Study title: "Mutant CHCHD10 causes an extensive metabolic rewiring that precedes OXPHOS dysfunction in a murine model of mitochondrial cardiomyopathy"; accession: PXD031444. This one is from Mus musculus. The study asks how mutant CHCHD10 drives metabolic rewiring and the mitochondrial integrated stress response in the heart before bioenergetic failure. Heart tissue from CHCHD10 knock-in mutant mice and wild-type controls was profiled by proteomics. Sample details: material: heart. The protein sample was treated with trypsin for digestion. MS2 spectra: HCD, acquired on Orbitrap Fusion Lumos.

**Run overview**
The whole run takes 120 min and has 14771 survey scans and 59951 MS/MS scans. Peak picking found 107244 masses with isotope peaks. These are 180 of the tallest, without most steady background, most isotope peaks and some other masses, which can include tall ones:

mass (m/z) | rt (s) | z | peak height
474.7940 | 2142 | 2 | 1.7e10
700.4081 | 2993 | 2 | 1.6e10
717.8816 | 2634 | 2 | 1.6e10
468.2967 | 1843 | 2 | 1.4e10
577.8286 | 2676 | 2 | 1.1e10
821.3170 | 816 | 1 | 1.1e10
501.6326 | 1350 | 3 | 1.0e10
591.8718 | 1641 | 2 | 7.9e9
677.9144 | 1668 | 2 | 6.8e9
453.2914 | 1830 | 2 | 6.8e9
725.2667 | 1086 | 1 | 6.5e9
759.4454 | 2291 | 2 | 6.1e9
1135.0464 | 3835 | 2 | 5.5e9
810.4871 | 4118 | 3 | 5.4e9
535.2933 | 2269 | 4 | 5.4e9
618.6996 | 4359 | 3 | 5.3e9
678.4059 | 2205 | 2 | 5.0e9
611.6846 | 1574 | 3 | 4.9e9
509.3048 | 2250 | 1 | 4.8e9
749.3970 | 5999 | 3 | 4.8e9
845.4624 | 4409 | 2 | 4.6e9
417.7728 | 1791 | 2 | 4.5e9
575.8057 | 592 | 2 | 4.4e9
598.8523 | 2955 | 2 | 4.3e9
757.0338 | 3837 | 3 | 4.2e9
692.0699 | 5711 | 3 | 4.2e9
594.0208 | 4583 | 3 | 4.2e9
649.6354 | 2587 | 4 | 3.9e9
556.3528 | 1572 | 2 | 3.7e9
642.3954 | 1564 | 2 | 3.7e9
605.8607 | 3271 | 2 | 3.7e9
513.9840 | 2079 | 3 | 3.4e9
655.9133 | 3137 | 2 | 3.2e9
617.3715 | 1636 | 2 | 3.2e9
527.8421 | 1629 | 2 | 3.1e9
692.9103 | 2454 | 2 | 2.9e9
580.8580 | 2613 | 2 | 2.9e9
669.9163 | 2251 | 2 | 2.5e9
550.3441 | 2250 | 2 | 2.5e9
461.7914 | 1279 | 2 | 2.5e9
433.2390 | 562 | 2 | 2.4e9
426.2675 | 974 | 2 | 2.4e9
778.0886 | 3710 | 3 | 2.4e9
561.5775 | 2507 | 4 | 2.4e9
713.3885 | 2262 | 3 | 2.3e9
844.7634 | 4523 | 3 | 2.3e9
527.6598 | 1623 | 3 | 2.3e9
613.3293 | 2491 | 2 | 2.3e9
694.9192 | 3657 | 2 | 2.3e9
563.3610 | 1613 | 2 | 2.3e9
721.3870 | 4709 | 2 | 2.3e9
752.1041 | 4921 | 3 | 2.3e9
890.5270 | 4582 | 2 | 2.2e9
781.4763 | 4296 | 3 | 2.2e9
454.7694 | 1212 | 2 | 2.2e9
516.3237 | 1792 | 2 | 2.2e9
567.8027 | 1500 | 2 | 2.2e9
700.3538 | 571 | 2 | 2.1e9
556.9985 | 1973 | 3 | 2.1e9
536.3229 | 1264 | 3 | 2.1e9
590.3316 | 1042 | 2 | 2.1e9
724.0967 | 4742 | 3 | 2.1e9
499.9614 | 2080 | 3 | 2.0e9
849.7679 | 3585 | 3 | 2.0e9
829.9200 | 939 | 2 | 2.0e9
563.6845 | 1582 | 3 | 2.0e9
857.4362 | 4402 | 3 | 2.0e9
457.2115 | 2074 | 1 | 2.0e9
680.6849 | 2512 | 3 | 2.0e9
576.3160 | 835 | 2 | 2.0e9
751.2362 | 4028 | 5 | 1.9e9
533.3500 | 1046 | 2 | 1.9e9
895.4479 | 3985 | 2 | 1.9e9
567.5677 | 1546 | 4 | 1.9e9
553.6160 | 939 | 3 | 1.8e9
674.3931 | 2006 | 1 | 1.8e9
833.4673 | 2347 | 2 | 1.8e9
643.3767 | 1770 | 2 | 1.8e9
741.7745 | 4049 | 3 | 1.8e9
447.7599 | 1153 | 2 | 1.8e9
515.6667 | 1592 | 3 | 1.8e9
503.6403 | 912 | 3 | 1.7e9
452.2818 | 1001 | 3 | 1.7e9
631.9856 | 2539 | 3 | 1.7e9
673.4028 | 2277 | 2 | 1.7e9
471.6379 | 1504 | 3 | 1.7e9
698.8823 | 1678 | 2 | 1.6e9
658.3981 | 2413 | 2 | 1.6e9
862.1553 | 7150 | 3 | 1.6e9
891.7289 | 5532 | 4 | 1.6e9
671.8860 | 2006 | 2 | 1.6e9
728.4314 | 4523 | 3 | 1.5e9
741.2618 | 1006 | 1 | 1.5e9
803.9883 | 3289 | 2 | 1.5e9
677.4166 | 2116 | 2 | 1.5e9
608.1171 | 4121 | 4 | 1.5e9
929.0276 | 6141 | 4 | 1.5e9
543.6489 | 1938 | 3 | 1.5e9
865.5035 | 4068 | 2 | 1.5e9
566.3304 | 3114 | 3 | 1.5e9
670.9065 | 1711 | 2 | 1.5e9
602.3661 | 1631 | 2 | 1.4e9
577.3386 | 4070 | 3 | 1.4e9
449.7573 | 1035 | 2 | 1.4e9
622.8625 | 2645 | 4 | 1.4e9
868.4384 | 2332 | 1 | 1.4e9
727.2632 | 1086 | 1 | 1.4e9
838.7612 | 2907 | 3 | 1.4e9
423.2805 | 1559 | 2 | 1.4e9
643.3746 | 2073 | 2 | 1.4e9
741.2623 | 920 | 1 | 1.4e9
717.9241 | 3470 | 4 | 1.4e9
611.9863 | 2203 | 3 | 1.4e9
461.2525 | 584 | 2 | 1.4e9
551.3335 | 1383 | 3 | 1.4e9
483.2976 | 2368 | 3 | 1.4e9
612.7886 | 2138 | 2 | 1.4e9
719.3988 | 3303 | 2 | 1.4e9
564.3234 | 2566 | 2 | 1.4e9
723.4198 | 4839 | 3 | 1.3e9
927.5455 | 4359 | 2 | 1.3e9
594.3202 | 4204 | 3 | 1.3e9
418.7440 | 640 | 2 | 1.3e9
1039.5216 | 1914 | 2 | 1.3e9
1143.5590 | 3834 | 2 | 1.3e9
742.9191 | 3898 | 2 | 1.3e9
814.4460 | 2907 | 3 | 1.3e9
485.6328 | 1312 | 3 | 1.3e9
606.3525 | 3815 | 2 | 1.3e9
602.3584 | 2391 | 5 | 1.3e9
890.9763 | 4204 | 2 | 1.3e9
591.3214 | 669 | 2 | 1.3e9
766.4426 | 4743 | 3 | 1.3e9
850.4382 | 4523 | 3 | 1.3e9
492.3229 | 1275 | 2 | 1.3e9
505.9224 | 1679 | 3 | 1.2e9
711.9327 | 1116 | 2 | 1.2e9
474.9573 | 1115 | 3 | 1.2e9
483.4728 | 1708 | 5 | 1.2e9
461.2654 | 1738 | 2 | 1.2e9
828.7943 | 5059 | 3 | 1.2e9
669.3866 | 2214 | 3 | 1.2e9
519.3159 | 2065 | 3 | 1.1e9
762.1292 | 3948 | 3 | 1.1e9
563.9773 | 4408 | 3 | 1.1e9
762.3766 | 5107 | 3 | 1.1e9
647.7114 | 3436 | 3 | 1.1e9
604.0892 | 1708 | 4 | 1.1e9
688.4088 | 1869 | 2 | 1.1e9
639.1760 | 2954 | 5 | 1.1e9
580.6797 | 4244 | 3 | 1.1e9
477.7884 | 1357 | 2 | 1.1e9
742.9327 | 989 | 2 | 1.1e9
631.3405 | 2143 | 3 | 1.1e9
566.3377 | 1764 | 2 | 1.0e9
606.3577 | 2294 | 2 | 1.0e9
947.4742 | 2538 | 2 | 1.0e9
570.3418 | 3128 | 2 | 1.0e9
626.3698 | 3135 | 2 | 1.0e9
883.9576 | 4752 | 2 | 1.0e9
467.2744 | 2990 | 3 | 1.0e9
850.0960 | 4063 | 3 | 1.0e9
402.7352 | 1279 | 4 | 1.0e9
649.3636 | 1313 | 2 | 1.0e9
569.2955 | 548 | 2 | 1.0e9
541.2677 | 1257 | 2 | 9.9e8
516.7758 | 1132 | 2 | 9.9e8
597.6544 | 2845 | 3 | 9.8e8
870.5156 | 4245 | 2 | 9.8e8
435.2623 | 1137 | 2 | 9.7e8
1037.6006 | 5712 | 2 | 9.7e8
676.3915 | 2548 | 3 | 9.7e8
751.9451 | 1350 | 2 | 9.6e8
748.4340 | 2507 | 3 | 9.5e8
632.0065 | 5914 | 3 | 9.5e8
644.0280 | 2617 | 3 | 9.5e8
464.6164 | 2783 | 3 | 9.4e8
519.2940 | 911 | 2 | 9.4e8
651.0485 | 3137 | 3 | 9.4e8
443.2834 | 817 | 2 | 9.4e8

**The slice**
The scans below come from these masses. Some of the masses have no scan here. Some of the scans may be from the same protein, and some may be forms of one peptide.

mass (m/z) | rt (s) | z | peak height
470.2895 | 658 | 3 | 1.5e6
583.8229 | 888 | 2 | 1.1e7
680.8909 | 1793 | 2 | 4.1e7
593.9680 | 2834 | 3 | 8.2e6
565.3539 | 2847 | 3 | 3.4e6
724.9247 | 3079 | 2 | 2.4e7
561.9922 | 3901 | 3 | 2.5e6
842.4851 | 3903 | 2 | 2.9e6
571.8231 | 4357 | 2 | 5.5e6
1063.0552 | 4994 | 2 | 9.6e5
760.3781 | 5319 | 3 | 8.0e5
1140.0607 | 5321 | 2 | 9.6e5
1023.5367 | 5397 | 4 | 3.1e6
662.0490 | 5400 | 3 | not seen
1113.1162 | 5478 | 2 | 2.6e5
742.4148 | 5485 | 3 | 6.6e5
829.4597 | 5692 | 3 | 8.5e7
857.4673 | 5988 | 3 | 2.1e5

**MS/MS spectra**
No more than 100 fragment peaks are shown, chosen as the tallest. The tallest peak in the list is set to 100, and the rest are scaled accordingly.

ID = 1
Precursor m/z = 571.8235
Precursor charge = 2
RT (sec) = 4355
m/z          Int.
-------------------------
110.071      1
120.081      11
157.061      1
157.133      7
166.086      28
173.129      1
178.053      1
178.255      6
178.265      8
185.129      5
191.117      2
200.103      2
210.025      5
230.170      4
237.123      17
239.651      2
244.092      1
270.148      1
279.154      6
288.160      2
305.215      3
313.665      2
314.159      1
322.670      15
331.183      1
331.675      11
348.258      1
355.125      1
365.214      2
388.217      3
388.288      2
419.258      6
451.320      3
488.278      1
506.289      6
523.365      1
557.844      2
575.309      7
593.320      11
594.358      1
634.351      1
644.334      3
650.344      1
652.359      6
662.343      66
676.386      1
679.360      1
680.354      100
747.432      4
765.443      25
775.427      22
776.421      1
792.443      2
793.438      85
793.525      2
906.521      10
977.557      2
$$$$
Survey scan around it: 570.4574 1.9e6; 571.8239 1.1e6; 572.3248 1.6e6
Annotated peaks: y1 +F (166.086) | y2 +A (237.123) | b1 +(tmtpro)-N (419.258) | b2 +S (506.289) | b3 +S (593.320) | b4 +S (680.354) | b5 +I (793.438) | b6 +I (906.521) | b7 +A (977.557) | b2-H2O (488.278) | b3-H2O (575.309) | b4-H2O (662.343) | b5-H2O (775.427) | a4 (652.359) | a5 (765.443) | IA-CO internal (157.133) | IA internal (185.129) | F immonium (120.081) | tag ion (305.215)
Proposed sequence: (tmtpro)-NSSSIIAF 0.99
From: Aspartyl aminopeptidase (Dnpep, Q9Z2W0)

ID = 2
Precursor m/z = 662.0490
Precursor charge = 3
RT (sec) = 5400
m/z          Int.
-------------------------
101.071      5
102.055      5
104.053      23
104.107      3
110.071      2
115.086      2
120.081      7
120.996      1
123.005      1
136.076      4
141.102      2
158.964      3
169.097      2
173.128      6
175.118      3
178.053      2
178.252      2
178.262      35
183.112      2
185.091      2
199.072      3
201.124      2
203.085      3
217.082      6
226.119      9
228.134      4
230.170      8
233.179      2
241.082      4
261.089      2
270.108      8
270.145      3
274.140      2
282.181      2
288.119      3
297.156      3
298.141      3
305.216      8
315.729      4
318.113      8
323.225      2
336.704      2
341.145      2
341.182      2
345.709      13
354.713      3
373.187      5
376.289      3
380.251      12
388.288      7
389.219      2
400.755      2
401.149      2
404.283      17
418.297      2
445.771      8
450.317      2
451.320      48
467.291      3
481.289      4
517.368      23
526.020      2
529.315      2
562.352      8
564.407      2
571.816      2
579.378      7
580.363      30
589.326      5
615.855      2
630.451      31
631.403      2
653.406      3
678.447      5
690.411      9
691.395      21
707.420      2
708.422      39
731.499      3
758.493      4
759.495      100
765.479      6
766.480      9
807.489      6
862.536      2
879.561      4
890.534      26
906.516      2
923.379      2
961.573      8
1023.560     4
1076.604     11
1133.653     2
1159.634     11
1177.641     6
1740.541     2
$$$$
Annotated peaks: y1 +K(tmtpro) (451.320) | y2 +E (580.363) | y3 +Q (708.422) | y3++ (354.713) | y4 +V (807.489) | y6 +DT (1023.560) | b1 +(tmtpro)-V (404.283) | b2 +L (517.368) | b3 +I (630.451) | b4 +E (759.495) | b5 +M (890.534) | b6 +A (961.573) | b7 +D (1076.604) | b8 +T (1177.641) | y2-H2O (562.352) | y3-H2O (690.411) | y3-NH3 (691.395) | y3-H2O++ (345.709) | y5-H2O++ (445.771) | b8-H2O (1159.634) | a1 (376.289) | a4 (731.499) | a5 (862.536) | TV-CO internal (173.128) | TV-H2O internal (183.112) | DT-H2O internal (199.072) | TV internal (201.124) | MA internal (203.085) | DT internal (217.082) | VQ internal (228.134) | EM internal (261.089) | ADT-H2O internal (270.108) | ADT internal (288.119) | MAD internal (318.113) | Q immonium (101.071) | E immonium (102.055) | M immonium (104.053) | tag ion (305.216)
Proposed sequence: (tmtpro)-VLIEMADTVQEK(tmtpro) 0.99
From: Inactive phospholipase C-like protein 1 (Plcl1, Q3USB7)

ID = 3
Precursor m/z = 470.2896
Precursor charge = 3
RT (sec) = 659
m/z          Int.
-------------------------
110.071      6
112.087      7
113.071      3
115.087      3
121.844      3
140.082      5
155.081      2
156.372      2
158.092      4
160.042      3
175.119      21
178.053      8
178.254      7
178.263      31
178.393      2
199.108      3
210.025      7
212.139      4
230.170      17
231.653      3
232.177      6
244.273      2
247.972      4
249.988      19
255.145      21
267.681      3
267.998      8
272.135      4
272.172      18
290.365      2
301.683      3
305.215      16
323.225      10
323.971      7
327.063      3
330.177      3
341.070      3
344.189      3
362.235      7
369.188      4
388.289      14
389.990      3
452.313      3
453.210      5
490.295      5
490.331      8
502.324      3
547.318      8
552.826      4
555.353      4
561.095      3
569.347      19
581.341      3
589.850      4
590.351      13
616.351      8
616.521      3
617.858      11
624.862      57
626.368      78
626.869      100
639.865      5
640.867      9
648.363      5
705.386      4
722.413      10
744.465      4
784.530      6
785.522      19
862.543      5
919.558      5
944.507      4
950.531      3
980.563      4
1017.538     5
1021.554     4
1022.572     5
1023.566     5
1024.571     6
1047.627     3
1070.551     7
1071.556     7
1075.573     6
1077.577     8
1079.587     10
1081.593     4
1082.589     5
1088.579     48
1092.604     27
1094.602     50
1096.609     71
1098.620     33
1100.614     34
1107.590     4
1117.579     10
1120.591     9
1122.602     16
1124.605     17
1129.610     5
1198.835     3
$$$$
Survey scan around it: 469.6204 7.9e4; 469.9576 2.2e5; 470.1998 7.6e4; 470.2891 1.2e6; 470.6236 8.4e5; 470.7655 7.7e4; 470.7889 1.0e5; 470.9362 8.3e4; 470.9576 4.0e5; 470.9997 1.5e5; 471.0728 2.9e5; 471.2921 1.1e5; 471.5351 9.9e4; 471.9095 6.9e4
Annotated peaks: y1 +R (175.119) | y2 +P (272.172) | y5 +TGK(tmtpro) (862.543) | y6 +G (919.558) | y7 +Q (1047.627) | b1 +(tmtpro)-G (362.235) | b2 +Q (490.295) | b3 +G (547.318) | b4 +T (648.363) | b5 +G (705.386) | b6++ +K(tmtpro) (569.347) | y1-NH3 (158.092) | y2-NH3 (255.145) | y4-NH3 (744.465) | R-NH3 immonium (112.087) | tag ion (305.215)
Proposed sequence: (tmtpro)-GQGTGK(tmtpro)PR 0.90
From: NADPH:adrenodoxin oxidoreductase, mitochondrial (Fdxr, Q61578)

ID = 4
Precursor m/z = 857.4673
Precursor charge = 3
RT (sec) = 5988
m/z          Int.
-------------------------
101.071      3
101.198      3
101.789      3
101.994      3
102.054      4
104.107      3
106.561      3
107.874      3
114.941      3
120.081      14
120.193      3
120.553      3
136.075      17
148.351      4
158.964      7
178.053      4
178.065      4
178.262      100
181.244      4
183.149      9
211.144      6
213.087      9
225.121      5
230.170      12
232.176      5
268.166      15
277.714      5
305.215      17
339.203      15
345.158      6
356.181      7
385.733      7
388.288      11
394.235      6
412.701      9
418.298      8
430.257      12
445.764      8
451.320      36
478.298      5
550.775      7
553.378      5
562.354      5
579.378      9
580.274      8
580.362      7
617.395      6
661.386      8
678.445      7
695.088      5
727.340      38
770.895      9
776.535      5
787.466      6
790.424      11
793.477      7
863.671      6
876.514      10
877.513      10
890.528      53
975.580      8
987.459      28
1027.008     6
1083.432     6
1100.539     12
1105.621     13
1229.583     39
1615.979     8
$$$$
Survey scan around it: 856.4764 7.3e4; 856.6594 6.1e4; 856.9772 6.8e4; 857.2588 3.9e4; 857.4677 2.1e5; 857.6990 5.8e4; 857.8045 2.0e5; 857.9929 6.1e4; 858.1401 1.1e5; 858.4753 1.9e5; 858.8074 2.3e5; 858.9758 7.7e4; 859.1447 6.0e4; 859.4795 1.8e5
Annotated peaks: y1 +K(tmtpro) (451.320) | y2 +Q (579.378) | y3 +V (678.445) | y4 +D (793.477) | y5 +P (890.528) | y5++ (445.764) | b2 +(tmtpro)-DC(cam) (580.274) | b3 +F (727.340) | b5 +PY (987.459) | b6 +L (1100.539) | b7 +E (1229.583) | y2-NH3 (562.354) | PLG internal (268.166) | PLGA internal (339.203) | Q immonium (101.071) | E immonium (102.054) | F immonium (120.081) | Y immonium (136.075) | tag ion (305.215)
Proposed sequence: (tmtpro)-DC(cam)FPYLEPLGAIPDVQK(tmtpro) 0.99
From: Inactive phospholipase C-like protein 1 (Plcl1, Q3USB7)

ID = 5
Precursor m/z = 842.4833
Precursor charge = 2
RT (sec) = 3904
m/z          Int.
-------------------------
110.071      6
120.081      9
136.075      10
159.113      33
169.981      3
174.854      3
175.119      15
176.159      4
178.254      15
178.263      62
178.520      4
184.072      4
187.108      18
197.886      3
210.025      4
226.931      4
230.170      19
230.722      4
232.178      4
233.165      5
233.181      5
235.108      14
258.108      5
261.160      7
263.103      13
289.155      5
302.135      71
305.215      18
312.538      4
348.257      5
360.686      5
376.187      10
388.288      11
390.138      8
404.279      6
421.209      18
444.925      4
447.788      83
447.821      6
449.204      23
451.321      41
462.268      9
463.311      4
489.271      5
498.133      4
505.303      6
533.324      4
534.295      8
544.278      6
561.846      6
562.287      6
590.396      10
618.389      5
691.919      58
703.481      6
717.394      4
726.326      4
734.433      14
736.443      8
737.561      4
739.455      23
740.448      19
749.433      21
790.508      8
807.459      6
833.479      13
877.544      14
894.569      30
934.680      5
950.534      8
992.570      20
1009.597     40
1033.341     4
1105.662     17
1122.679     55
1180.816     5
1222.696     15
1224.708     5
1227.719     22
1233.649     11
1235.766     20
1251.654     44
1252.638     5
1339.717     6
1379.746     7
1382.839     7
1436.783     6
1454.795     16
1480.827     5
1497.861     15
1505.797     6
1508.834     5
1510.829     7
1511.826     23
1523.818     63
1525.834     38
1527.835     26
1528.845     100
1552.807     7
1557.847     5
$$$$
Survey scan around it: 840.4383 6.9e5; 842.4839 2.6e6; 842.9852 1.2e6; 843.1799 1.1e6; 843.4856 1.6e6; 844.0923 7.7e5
Annotated peaks: y1 +K(tmtpro) (451.321) | y5 (894.569) | y6 +D (1009.597) | y6++ (505.303) | y7 +L (1122.679) | y7++ (561.846) | y8 +L (1235.766) | y8++ (618.389) | y9 +F (1382.839) | y9++ (691.919) | y10 +D (1497.861) | y10++ (749.433) | b2 +SV (187.108) | b3 +D (302.135) | b4 +F (449.204) | b5 +L (562.287) | b11 (1233.649) | y2-NH3 (590.396) | y3-NH3 (703.481) | y4-NH3 (790.508) | y5-NH3 (877.544) | y6-NH3 (992.570) | y7-NH3 (1105.662) | y10-NH3 (1480.827) | b5-H2O (544.278) | a2 (159.113) | a4 (421.209) | a5 (534.295) | p-H2O++ (833.479) | DFL internal (376.187) | DFLL internal (489.271) | F immonium (120.081) | tag ion (305.215)
Proposed sequence: SVDFLLDSSLRK(tmtpro) 0.99
From: Mitochondrial fission process protein 1 (Mtfp1, Q9CRB8)

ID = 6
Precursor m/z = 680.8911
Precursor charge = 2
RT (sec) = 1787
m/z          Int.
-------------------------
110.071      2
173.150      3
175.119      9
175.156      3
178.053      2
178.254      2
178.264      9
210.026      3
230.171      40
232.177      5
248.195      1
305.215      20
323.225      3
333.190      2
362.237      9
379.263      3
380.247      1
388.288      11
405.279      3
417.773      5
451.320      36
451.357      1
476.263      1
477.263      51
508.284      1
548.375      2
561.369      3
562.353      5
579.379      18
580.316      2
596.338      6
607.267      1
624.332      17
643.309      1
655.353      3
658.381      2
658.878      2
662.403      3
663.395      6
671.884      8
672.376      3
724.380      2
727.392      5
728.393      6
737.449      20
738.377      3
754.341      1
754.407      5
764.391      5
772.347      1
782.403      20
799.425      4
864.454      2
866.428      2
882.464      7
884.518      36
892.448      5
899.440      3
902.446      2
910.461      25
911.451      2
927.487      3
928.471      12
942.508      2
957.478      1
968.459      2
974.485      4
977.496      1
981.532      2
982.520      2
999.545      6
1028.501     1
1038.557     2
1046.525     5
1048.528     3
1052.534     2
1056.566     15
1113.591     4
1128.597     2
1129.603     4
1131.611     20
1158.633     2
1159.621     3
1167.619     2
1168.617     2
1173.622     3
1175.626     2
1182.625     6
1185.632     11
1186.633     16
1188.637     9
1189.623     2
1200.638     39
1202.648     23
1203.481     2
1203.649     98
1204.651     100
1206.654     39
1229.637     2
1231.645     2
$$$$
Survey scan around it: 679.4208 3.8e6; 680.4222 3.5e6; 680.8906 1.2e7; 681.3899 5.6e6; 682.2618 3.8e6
Annotated peaks: y1 +K(tmtpro) (451.320) | y2 +Q (579.379) | y4 +GT (737.449) | y5 +F (884.518) | y6 +D (999.545) | b1 +(tmtpro)-G (362.237) | b2 +D (477.263) | b3 +F (624.332) | b5 +GT (782.403) | b6 +Q (910.461) | y2-H2O (561.369) | y2-NH3 (562.353) | y3-NH3 (663.395) | y6-H2O (981.532) | y6-NH3 (982.520) | b5-H2O (764.391) | b6-H2O (892.448) | a3 (596.338) | a5 (754.407) | a6 (882.464) | p-H2O++ (671.884) | p-NH3++ (672.376) | tag ion (305.215)
Proposed sequence: (tmtpro)-GDFGTQK(tmtpro) 0.98
From: Importin subunit alpha-3 (Kpna4, O35343) (or a close relative)

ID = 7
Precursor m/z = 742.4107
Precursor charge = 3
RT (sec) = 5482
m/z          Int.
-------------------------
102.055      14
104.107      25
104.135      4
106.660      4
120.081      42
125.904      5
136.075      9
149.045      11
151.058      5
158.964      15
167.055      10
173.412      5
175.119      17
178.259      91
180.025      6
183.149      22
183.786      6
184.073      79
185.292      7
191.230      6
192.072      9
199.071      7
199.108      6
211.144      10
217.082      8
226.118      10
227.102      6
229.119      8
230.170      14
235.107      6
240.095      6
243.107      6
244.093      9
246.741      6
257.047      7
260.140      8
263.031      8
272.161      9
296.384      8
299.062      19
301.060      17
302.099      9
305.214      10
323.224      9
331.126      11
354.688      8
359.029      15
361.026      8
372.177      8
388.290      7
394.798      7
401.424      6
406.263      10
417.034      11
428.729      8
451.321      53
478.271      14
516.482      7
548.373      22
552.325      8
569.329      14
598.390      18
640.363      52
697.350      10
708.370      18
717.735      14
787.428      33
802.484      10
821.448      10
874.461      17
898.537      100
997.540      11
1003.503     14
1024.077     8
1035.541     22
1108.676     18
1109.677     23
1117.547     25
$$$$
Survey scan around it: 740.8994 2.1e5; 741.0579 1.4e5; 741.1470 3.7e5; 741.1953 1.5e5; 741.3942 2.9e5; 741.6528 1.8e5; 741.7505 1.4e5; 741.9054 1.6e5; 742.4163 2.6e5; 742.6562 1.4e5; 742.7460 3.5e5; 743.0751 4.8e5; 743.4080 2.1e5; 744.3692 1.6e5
Annotated peaks: y1 +R (175.119) | y8 (898.537) | y10 +PL (1108.676) | b1 +(tmtpro)-T (406.263) | b2 +Y (569.329) | b3 +A (640.363) | b4 +F (787.428) | b5 +S (874.461) | b6 +E (1003.503) | b7 +N (1117.547) | SEN internal (331.126) | E immonium (102.055) | F immonium (120.081) | Y immonium (136.075) | tag ion (305.214) | y10 13C (1109.677)
Proposed sequence: (tmtpro)-TYAFSENPLPTVEIAIR 0.99
From: SWI/SNF-related matrix-associated actin-dependent regulator of chromatin subfamily B member 1 (Smarcb1, Q9Z0H3)

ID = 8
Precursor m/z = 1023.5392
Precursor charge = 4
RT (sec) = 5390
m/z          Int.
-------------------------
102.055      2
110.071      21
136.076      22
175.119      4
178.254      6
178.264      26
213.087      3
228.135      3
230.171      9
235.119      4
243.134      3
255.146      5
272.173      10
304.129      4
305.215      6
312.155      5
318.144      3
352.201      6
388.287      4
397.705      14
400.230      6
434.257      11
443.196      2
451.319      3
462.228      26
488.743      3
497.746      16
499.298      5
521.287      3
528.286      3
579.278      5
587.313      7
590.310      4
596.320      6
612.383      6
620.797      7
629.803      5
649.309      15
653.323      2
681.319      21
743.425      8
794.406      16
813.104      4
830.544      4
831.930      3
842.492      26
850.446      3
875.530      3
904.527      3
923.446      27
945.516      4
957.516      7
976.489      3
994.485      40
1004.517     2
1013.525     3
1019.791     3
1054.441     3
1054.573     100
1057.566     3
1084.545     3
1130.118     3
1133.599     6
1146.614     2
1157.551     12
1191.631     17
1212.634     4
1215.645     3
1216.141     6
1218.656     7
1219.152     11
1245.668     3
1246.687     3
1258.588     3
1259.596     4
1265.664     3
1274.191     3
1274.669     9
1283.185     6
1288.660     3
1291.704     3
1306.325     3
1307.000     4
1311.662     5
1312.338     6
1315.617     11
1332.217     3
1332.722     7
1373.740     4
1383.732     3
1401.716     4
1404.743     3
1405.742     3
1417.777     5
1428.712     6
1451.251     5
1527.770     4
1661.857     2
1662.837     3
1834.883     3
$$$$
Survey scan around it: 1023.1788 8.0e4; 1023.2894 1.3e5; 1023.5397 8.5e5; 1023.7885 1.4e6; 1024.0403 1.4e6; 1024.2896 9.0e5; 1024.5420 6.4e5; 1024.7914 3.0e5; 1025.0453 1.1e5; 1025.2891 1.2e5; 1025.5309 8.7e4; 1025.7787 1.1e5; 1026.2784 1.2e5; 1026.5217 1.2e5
Annotated peaks: y1 +R (175.119) | y2 +P (272.173) | y3 +Q (400.230) | y4 +V (499.298) | y5 +L (612.383) | y6 +M (743.425) | y7 +V (842.492) | y8 +D (957.516) | y9 +P (1054.573) | y10 +H (1191.631) | y10++ (596.320) | y12 +NV (1404.743) | y14 +QE (1661.857) | y17++ +K(tmtpro)GD (1133.599) | y19++ +GL (1218.656) | y21++ +VQ (1332.217) | b1 +(tmtpro)-E (434.257) | b2 +S (521.287) | b3 +C(cam) (681.319) | b4 +L (794.406) | b5 +E (923.446) | b6 +A (994.485) | b7 +Y (1157.551) | b8 +T (1258.588) | b9 +G (1315.617) | b10 +I (1428.712) | b11 +V (1527.770) | b17++ (1215.645) | y2-NH3 (255.146) | y10-H2O++ (587.313) | a3 (653.323) | PD internal (213.087) | VQ internal (228.135) | HP internal (235.119) | LE internal (243.134) | PDV internal (312.155) | PDVM internal (443.196) | E immonium (102.055) | H immonium (110.071) | Y immonium (136.076) | tag ion (305.215) | b17++ 13C (1216.141) | y19++ 13C (1219.152) | b8 13C (1259.596) | y21++ 13C (1332.722) | y12 13C (1405.742)
Proposed sequence: (tmtpro)-ESC(cam)LEAYTGIVQGLK(tmtpro)GDQENVHPDVMLVQPR 0.99
From: Importin subunit beta-1 (Kpnb1, P70168)

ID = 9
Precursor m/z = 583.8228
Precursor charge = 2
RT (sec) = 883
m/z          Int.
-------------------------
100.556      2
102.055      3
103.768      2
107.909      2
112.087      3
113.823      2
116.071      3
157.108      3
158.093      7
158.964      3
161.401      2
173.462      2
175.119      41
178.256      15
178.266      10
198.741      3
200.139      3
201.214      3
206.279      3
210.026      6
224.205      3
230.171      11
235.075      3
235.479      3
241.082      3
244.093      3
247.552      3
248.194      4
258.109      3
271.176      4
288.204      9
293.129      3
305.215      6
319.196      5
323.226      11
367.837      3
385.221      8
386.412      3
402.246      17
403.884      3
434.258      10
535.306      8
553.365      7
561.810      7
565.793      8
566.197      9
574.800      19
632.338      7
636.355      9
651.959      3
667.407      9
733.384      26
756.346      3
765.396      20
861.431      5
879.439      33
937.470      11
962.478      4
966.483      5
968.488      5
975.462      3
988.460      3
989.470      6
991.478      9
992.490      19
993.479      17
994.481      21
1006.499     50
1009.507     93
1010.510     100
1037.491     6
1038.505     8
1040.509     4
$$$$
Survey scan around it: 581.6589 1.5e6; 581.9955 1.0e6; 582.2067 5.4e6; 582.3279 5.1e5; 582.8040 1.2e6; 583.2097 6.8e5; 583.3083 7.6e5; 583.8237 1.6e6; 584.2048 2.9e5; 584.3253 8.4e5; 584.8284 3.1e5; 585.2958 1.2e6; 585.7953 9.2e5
Annotated peaks: y1 +R (175.119) | y2 +I (288.204) | y3 +N (402.246) | y5 +TE (632.338) | y6 +T (733.384) | b1 +(tmtpro)-E (434.258) | b2 +T (535.306) | b3 +T (636.355) | b4 +E (765.396) | b5 +N (879.439) | y1-H2O (157.108) | y1-NH3 (158.093) | y2-NH3 (271.176) | y3-NH3 (385.221) | b5-H2O (861.431) | E immonium (102.055) | R-NH3 immonium (112.087) | tag ion (305.215)
Proposed sequence: (tmtpro)-ETTENIR 0.99
From: Polymerase delta-interacting protein 2 (Poldip2, Q91VA6)

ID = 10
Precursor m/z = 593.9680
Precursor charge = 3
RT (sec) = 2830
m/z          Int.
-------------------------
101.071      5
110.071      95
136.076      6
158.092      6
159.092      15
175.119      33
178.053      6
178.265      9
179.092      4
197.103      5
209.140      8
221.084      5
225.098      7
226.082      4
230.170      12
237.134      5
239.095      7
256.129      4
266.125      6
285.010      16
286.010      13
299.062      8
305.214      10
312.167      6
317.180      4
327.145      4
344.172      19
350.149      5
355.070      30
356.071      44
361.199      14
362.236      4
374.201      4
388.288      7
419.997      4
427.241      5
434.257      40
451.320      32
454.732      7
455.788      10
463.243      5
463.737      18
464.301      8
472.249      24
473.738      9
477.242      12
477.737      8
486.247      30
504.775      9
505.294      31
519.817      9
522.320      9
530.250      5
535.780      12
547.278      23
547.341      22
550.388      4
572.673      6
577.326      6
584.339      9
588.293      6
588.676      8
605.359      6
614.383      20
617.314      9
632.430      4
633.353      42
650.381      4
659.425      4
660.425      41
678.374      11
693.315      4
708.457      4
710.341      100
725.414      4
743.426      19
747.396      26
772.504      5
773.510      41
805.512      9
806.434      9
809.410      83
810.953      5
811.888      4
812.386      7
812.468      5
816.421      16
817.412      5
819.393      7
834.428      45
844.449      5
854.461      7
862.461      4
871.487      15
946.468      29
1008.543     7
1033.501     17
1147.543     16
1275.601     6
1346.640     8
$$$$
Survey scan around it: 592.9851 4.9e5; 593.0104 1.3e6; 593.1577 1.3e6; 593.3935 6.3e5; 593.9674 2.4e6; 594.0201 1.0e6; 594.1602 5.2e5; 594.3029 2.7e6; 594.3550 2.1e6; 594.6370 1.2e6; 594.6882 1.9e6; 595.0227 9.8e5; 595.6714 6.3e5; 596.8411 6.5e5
Annotated peaks: y1 +R (175.119) | y2 +W (361.199) | y3 +W (547.278) | y4 +Y (710.341) | y5 +V (809.410) | y6 +H (946.468) | y6++ (473.738) | y7 +S (1033.501) | y8 +N (1147.543) | y9 +Q (1275.601) | y10 +A (1346.640) | b1 +(tmtpro)-E (434.257) | b2 +A (505.294) | b3 +Q (633.353) | b4 +N (747.396) | b5 +S (834.428) | b6++ +H (486.247) | b7++ +V (535.780) | b8++ +Y (617.314) | y1-NH3 (158.092) | y2-NH3 (344.172) | y3-NH3 (530.250) | y4-NH3 (693.315) | b5-H2O (816.421) | b6-H2O++ (477.242) | b6-NH3++ (477.737) | a3 (605.359) | a5 (806.434) | p-NH3+++ (588.293) | SH-CO internal (197.103) | HV-CO internal (209.140) | SH internal (225.098) | HV internal (237.134) | YW internal (350.149) | Q immonium (101.071) | H immonium (110.071) | Y immonium (136.076) | W immonium (159.092) | tag ion (305.214)
Proposed sequence: (tmtpro)-EAQNSHVYWWR 0.99
From: Polymerase delta-interacting protein 2 (Poldip2, Q91VA6)

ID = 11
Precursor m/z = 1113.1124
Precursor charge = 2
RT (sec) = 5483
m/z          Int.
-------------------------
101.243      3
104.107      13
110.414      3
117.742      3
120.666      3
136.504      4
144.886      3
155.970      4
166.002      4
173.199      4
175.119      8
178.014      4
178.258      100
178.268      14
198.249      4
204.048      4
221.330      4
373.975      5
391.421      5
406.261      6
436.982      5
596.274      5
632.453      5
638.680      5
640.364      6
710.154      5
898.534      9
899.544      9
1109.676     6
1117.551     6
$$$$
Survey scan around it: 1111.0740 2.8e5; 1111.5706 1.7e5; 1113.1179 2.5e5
Same neutral mass as scan 7, at another charge and at about the same time. Recurring here: scan 7's b1, b3, b7, y1 and y8.
Annotated peaks: y1 +R (175.119) | y8 (898.534) | b1 +(tmtpro)-T (406.261) | b3 +YA (640.364) | b7 (1117.551) | y8 13C (899.544)
Proposed sequence: (tmtpro)-TYAFSENPLPTVEIAIR 0.90
From: SWI/SNF-related matrix-associated actin-dependent regulator of chromatin subfamily B member 1 (Smarcb1, Q9Z0H3)

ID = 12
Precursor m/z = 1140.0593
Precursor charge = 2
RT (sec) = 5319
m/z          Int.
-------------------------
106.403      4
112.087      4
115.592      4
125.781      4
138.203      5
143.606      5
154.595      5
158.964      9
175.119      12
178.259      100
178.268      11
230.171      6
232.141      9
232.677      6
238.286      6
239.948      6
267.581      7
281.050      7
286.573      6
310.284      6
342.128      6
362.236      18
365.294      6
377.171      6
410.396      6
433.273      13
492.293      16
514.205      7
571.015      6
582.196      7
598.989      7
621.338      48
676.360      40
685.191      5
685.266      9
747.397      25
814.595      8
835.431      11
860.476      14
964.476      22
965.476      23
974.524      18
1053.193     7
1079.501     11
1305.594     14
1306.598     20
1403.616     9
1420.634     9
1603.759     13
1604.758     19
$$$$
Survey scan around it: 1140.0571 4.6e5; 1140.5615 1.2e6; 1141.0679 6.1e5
Annotated peaks: y1 +R (175.119) | y2 +G (232.141) | y4 +FL (492.293) | y5 +E (621.338) | y7 +VD (835.431) | y8 +E (964.476) | y9 +D (1079.501) | y11 +PE (1305.594) | y14 +ALN (1603.759) | b1 +(tmtpro)-G (362.236) | b2 +A (433.273) | b4 +QD (676.360) | b5 +A (747.397) | b6 +L (860.476) | b7 +N (974.524) | PED internal (342.128) | PEDEVD internal (685.266) | R-NH3 immonium (112.087) | y8 13C (965.476) | y11 13C (1306.598) | y14 13C (1604.758)
Proposed sequence: (tmtpro)-GAQDALNPEDEVDEFLGR 0.99
From: Adenylate cyclase type 6 (Adcy6, Q01341)

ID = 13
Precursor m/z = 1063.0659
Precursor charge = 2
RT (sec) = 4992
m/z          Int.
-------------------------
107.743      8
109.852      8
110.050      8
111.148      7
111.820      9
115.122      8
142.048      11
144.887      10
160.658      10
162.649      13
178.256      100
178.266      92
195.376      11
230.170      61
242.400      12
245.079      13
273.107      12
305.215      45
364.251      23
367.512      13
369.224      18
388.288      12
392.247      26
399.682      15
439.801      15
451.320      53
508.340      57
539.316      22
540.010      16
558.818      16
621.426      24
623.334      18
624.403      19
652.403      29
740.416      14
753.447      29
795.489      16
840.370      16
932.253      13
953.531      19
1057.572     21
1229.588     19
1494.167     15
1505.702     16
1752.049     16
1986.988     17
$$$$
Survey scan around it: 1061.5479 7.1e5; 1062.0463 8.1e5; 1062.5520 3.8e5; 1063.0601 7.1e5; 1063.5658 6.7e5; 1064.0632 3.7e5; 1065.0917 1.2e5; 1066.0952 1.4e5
Annotated peaks: y1 +K(tmtpro) (451.320) | y2 +G (508.340) | y3 +L (621.426) | y6 +C(cam)FE (1057.572) | b1 +(tmtpro)-S (392.247) | b2 +F (539.316) | b3 +L (652.403) | b4 +T (753.447) | b6 +AE (953.531) | a1 (364.251) | a3 (624.403) | tag ion (305.215)
Proposed sequence: (tmtpro)-SFLTAEDC(cam)FELGK(tmtpro) 0.99
From: Prolyl 4-hydroxylase subunit alpha-1 (P4ha1, Q60715)

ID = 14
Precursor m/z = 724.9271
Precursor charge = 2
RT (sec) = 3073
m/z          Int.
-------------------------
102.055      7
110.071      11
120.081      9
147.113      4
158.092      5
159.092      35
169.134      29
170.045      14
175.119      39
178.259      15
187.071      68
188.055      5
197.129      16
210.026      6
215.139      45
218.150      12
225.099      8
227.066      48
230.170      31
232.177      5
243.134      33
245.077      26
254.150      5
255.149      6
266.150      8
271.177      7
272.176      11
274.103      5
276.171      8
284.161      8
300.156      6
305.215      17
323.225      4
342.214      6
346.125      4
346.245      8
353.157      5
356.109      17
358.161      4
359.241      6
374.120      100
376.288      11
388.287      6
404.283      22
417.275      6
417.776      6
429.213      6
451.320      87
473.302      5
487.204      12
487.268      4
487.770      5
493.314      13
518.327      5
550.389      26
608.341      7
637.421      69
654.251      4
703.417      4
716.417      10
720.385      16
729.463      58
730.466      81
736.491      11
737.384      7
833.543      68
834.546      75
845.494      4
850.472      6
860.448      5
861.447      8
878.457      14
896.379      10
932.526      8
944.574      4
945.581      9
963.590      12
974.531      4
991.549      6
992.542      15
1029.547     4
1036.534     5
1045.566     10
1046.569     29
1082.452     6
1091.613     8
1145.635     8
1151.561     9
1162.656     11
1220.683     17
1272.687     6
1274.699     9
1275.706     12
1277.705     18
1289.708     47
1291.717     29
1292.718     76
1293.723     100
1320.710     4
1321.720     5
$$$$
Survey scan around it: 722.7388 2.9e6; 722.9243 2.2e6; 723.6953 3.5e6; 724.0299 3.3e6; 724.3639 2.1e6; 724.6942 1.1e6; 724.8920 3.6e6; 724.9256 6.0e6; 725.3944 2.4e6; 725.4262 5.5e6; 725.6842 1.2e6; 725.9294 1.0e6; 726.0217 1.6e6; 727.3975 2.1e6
Annotated peaks: y1 +R (175.119) | y3 +AL (359.241) | y7 (729.463) | y10 +NSD (1045.566) | b1 +(tmtpro)-V (404.283) | b2 +N (518.327) | b4 +SD (720.385) | b6 +GT (878.457) | b7 +L (991.549) | y1-NH3 (158.092) | y2-NH3 (271.177) | y3-NH3 (342.214) | b6-H2O (860.448) | a1 (376.288) | p-NH3++ (716.417) | tag ion (305.215)
Proposed sequence: (tmtpro)-VNSDGTLVALR 0.90
From: Cadherin-13 (Cdh13, Q9WTR5)

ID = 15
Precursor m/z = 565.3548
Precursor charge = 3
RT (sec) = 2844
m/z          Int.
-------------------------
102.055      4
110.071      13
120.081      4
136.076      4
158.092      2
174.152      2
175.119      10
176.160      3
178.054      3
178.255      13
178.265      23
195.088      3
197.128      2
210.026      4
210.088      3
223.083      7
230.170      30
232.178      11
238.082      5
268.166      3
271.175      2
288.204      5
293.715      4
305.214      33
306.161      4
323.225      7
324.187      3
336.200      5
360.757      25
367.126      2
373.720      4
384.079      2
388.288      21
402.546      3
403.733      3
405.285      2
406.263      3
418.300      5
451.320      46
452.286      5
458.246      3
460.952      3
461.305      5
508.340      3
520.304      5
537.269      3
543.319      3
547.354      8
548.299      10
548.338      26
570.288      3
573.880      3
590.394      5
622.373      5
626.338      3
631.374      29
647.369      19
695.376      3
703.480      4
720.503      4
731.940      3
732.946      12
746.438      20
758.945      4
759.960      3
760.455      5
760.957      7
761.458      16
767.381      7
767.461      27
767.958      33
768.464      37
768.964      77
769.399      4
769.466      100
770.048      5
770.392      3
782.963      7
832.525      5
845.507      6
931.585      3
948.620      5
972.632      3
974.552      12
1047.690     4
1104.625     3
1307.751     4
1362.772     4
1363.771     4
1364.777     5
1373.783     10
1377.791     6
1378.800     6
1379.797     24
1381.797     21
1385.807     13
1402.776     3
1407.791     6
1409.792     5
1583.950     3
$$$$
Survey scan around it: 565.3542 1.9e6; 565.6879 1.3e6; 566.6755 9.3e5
Annotated peaks: y1 +K(tmtpro) (451.320) | y3 +LR (720.503) | y3++ (360.757) | y5 +VE (948.620) | y6 +V (1047.690) | y7++ +V (573.880) | b2 +(tmtpro)-NE (548.299) | b3 +V (647.369) | b4 +V (746.438) | b5 +V (845.507) | b6 +E (974.552) | b8++ +LR (622.373) | y2-NH3 (590.394) | y3-NH3 (703.480) | y4-NH3 (832.525) | y5-NH3 (931.585) | a2 (520.304) | E immonium (102.055) | tag ion (305.214)
Proposed sequence: (tmtpro)-NEVVVELRK(tmtpro) 0.99
From: Importin subunit alpha-3 (Kpna4, O35343)

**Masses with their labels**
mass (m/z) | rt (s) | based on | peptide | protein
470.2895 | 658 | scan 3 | (tmtpro)-GQGTGK(tmtpro)PR | Fdxr
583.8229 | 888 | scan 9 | (tmtpro)-ETTENIR | Poldip2
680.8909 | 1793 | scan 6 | (tmtpro)-GDFGTQK(tmtpro) | Kpna4 (or a close relative)
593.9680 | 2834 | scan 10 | (tmtpro)-EAQNSHVYWWR | Poldip2
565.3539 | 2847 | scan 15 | (tmtpro)-NEVVVELRK(tmtpro) | Kpna4
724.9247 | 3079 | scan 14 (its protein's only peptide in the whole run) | (tmtpro)-VNSDGTLVALR | Cdh13 (rests on one peptide)
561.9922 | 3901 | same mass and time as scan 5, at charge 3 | SVDFLLDSSLRK(tmtpro) | Mtfp1
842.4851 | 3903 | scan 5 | SVDFLLDSSLRK(tmtpro) | Mtfp1
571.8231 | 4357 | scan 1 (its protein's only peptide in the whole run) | (tmtpro)-NSSSIIAF | Dnpep (rests on one peptide)
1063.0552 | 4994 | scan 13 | (tmtpro)-SFLTAEDC(cam)FELGK(tmtpro) | P4ha1
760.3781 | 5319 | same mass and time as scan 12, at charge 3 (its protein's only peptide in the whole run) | (tmtpro)-GAQDALNPEDEVDEFLGR | Adcy6 (rests on one peptide)
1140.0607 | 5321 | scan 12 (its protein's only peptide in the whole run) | (tmtpro)-GAQDALNPEDEVDEFLGR | Adcy6 (rests on one peptide)
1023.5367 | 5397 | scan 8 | (tmtpro)-ESC(cam)LEAYTGIVQGLK(tmtpro)GDQENVHPDVMLVQPR | Kpnb1
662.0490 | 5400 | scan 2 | (tmtpro)-VLIEMADTVQEK(tmtpro) | Plcl1
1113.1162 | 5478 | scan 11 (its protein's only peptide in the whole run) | (tmtpro)-TYAFSENPLPTVEIAIR | Smarcb1 (rests on one peptide)
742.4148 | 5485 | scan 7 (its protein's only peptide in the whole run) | (tmtpro)-TYAFSENPLPTVEIAIR | Smarcb1 (rests on one peptide)
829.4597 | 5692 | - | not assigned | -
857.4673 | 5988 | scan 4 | (tmtpro)-DC(cam)FPYLEPLGAIPDVQK(tmtpro) | Plcl1

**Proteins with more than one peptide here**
- Scans 2 and 4: 2 peptides of Inactive phospholipase C-like protein 1 (Plcl1, Q3USB7). These scans cover residues 950-966 and 981-992 of its 1096 residues.
- Scans 6 and 15: 2 peptides of Importin subunit alpha-3 (Kpna4, O35343). These scans cover residues 30-38 and 380-386 of its 521 residues. 1 of the peptides could also come from a close relative.
- Scans 9 and 10: 2 peptides of Polymerase delta-interacting protein 2 (Poldip2, Q91VA6). These scans cover residues 236-242 and 254-264 of its 368 residues.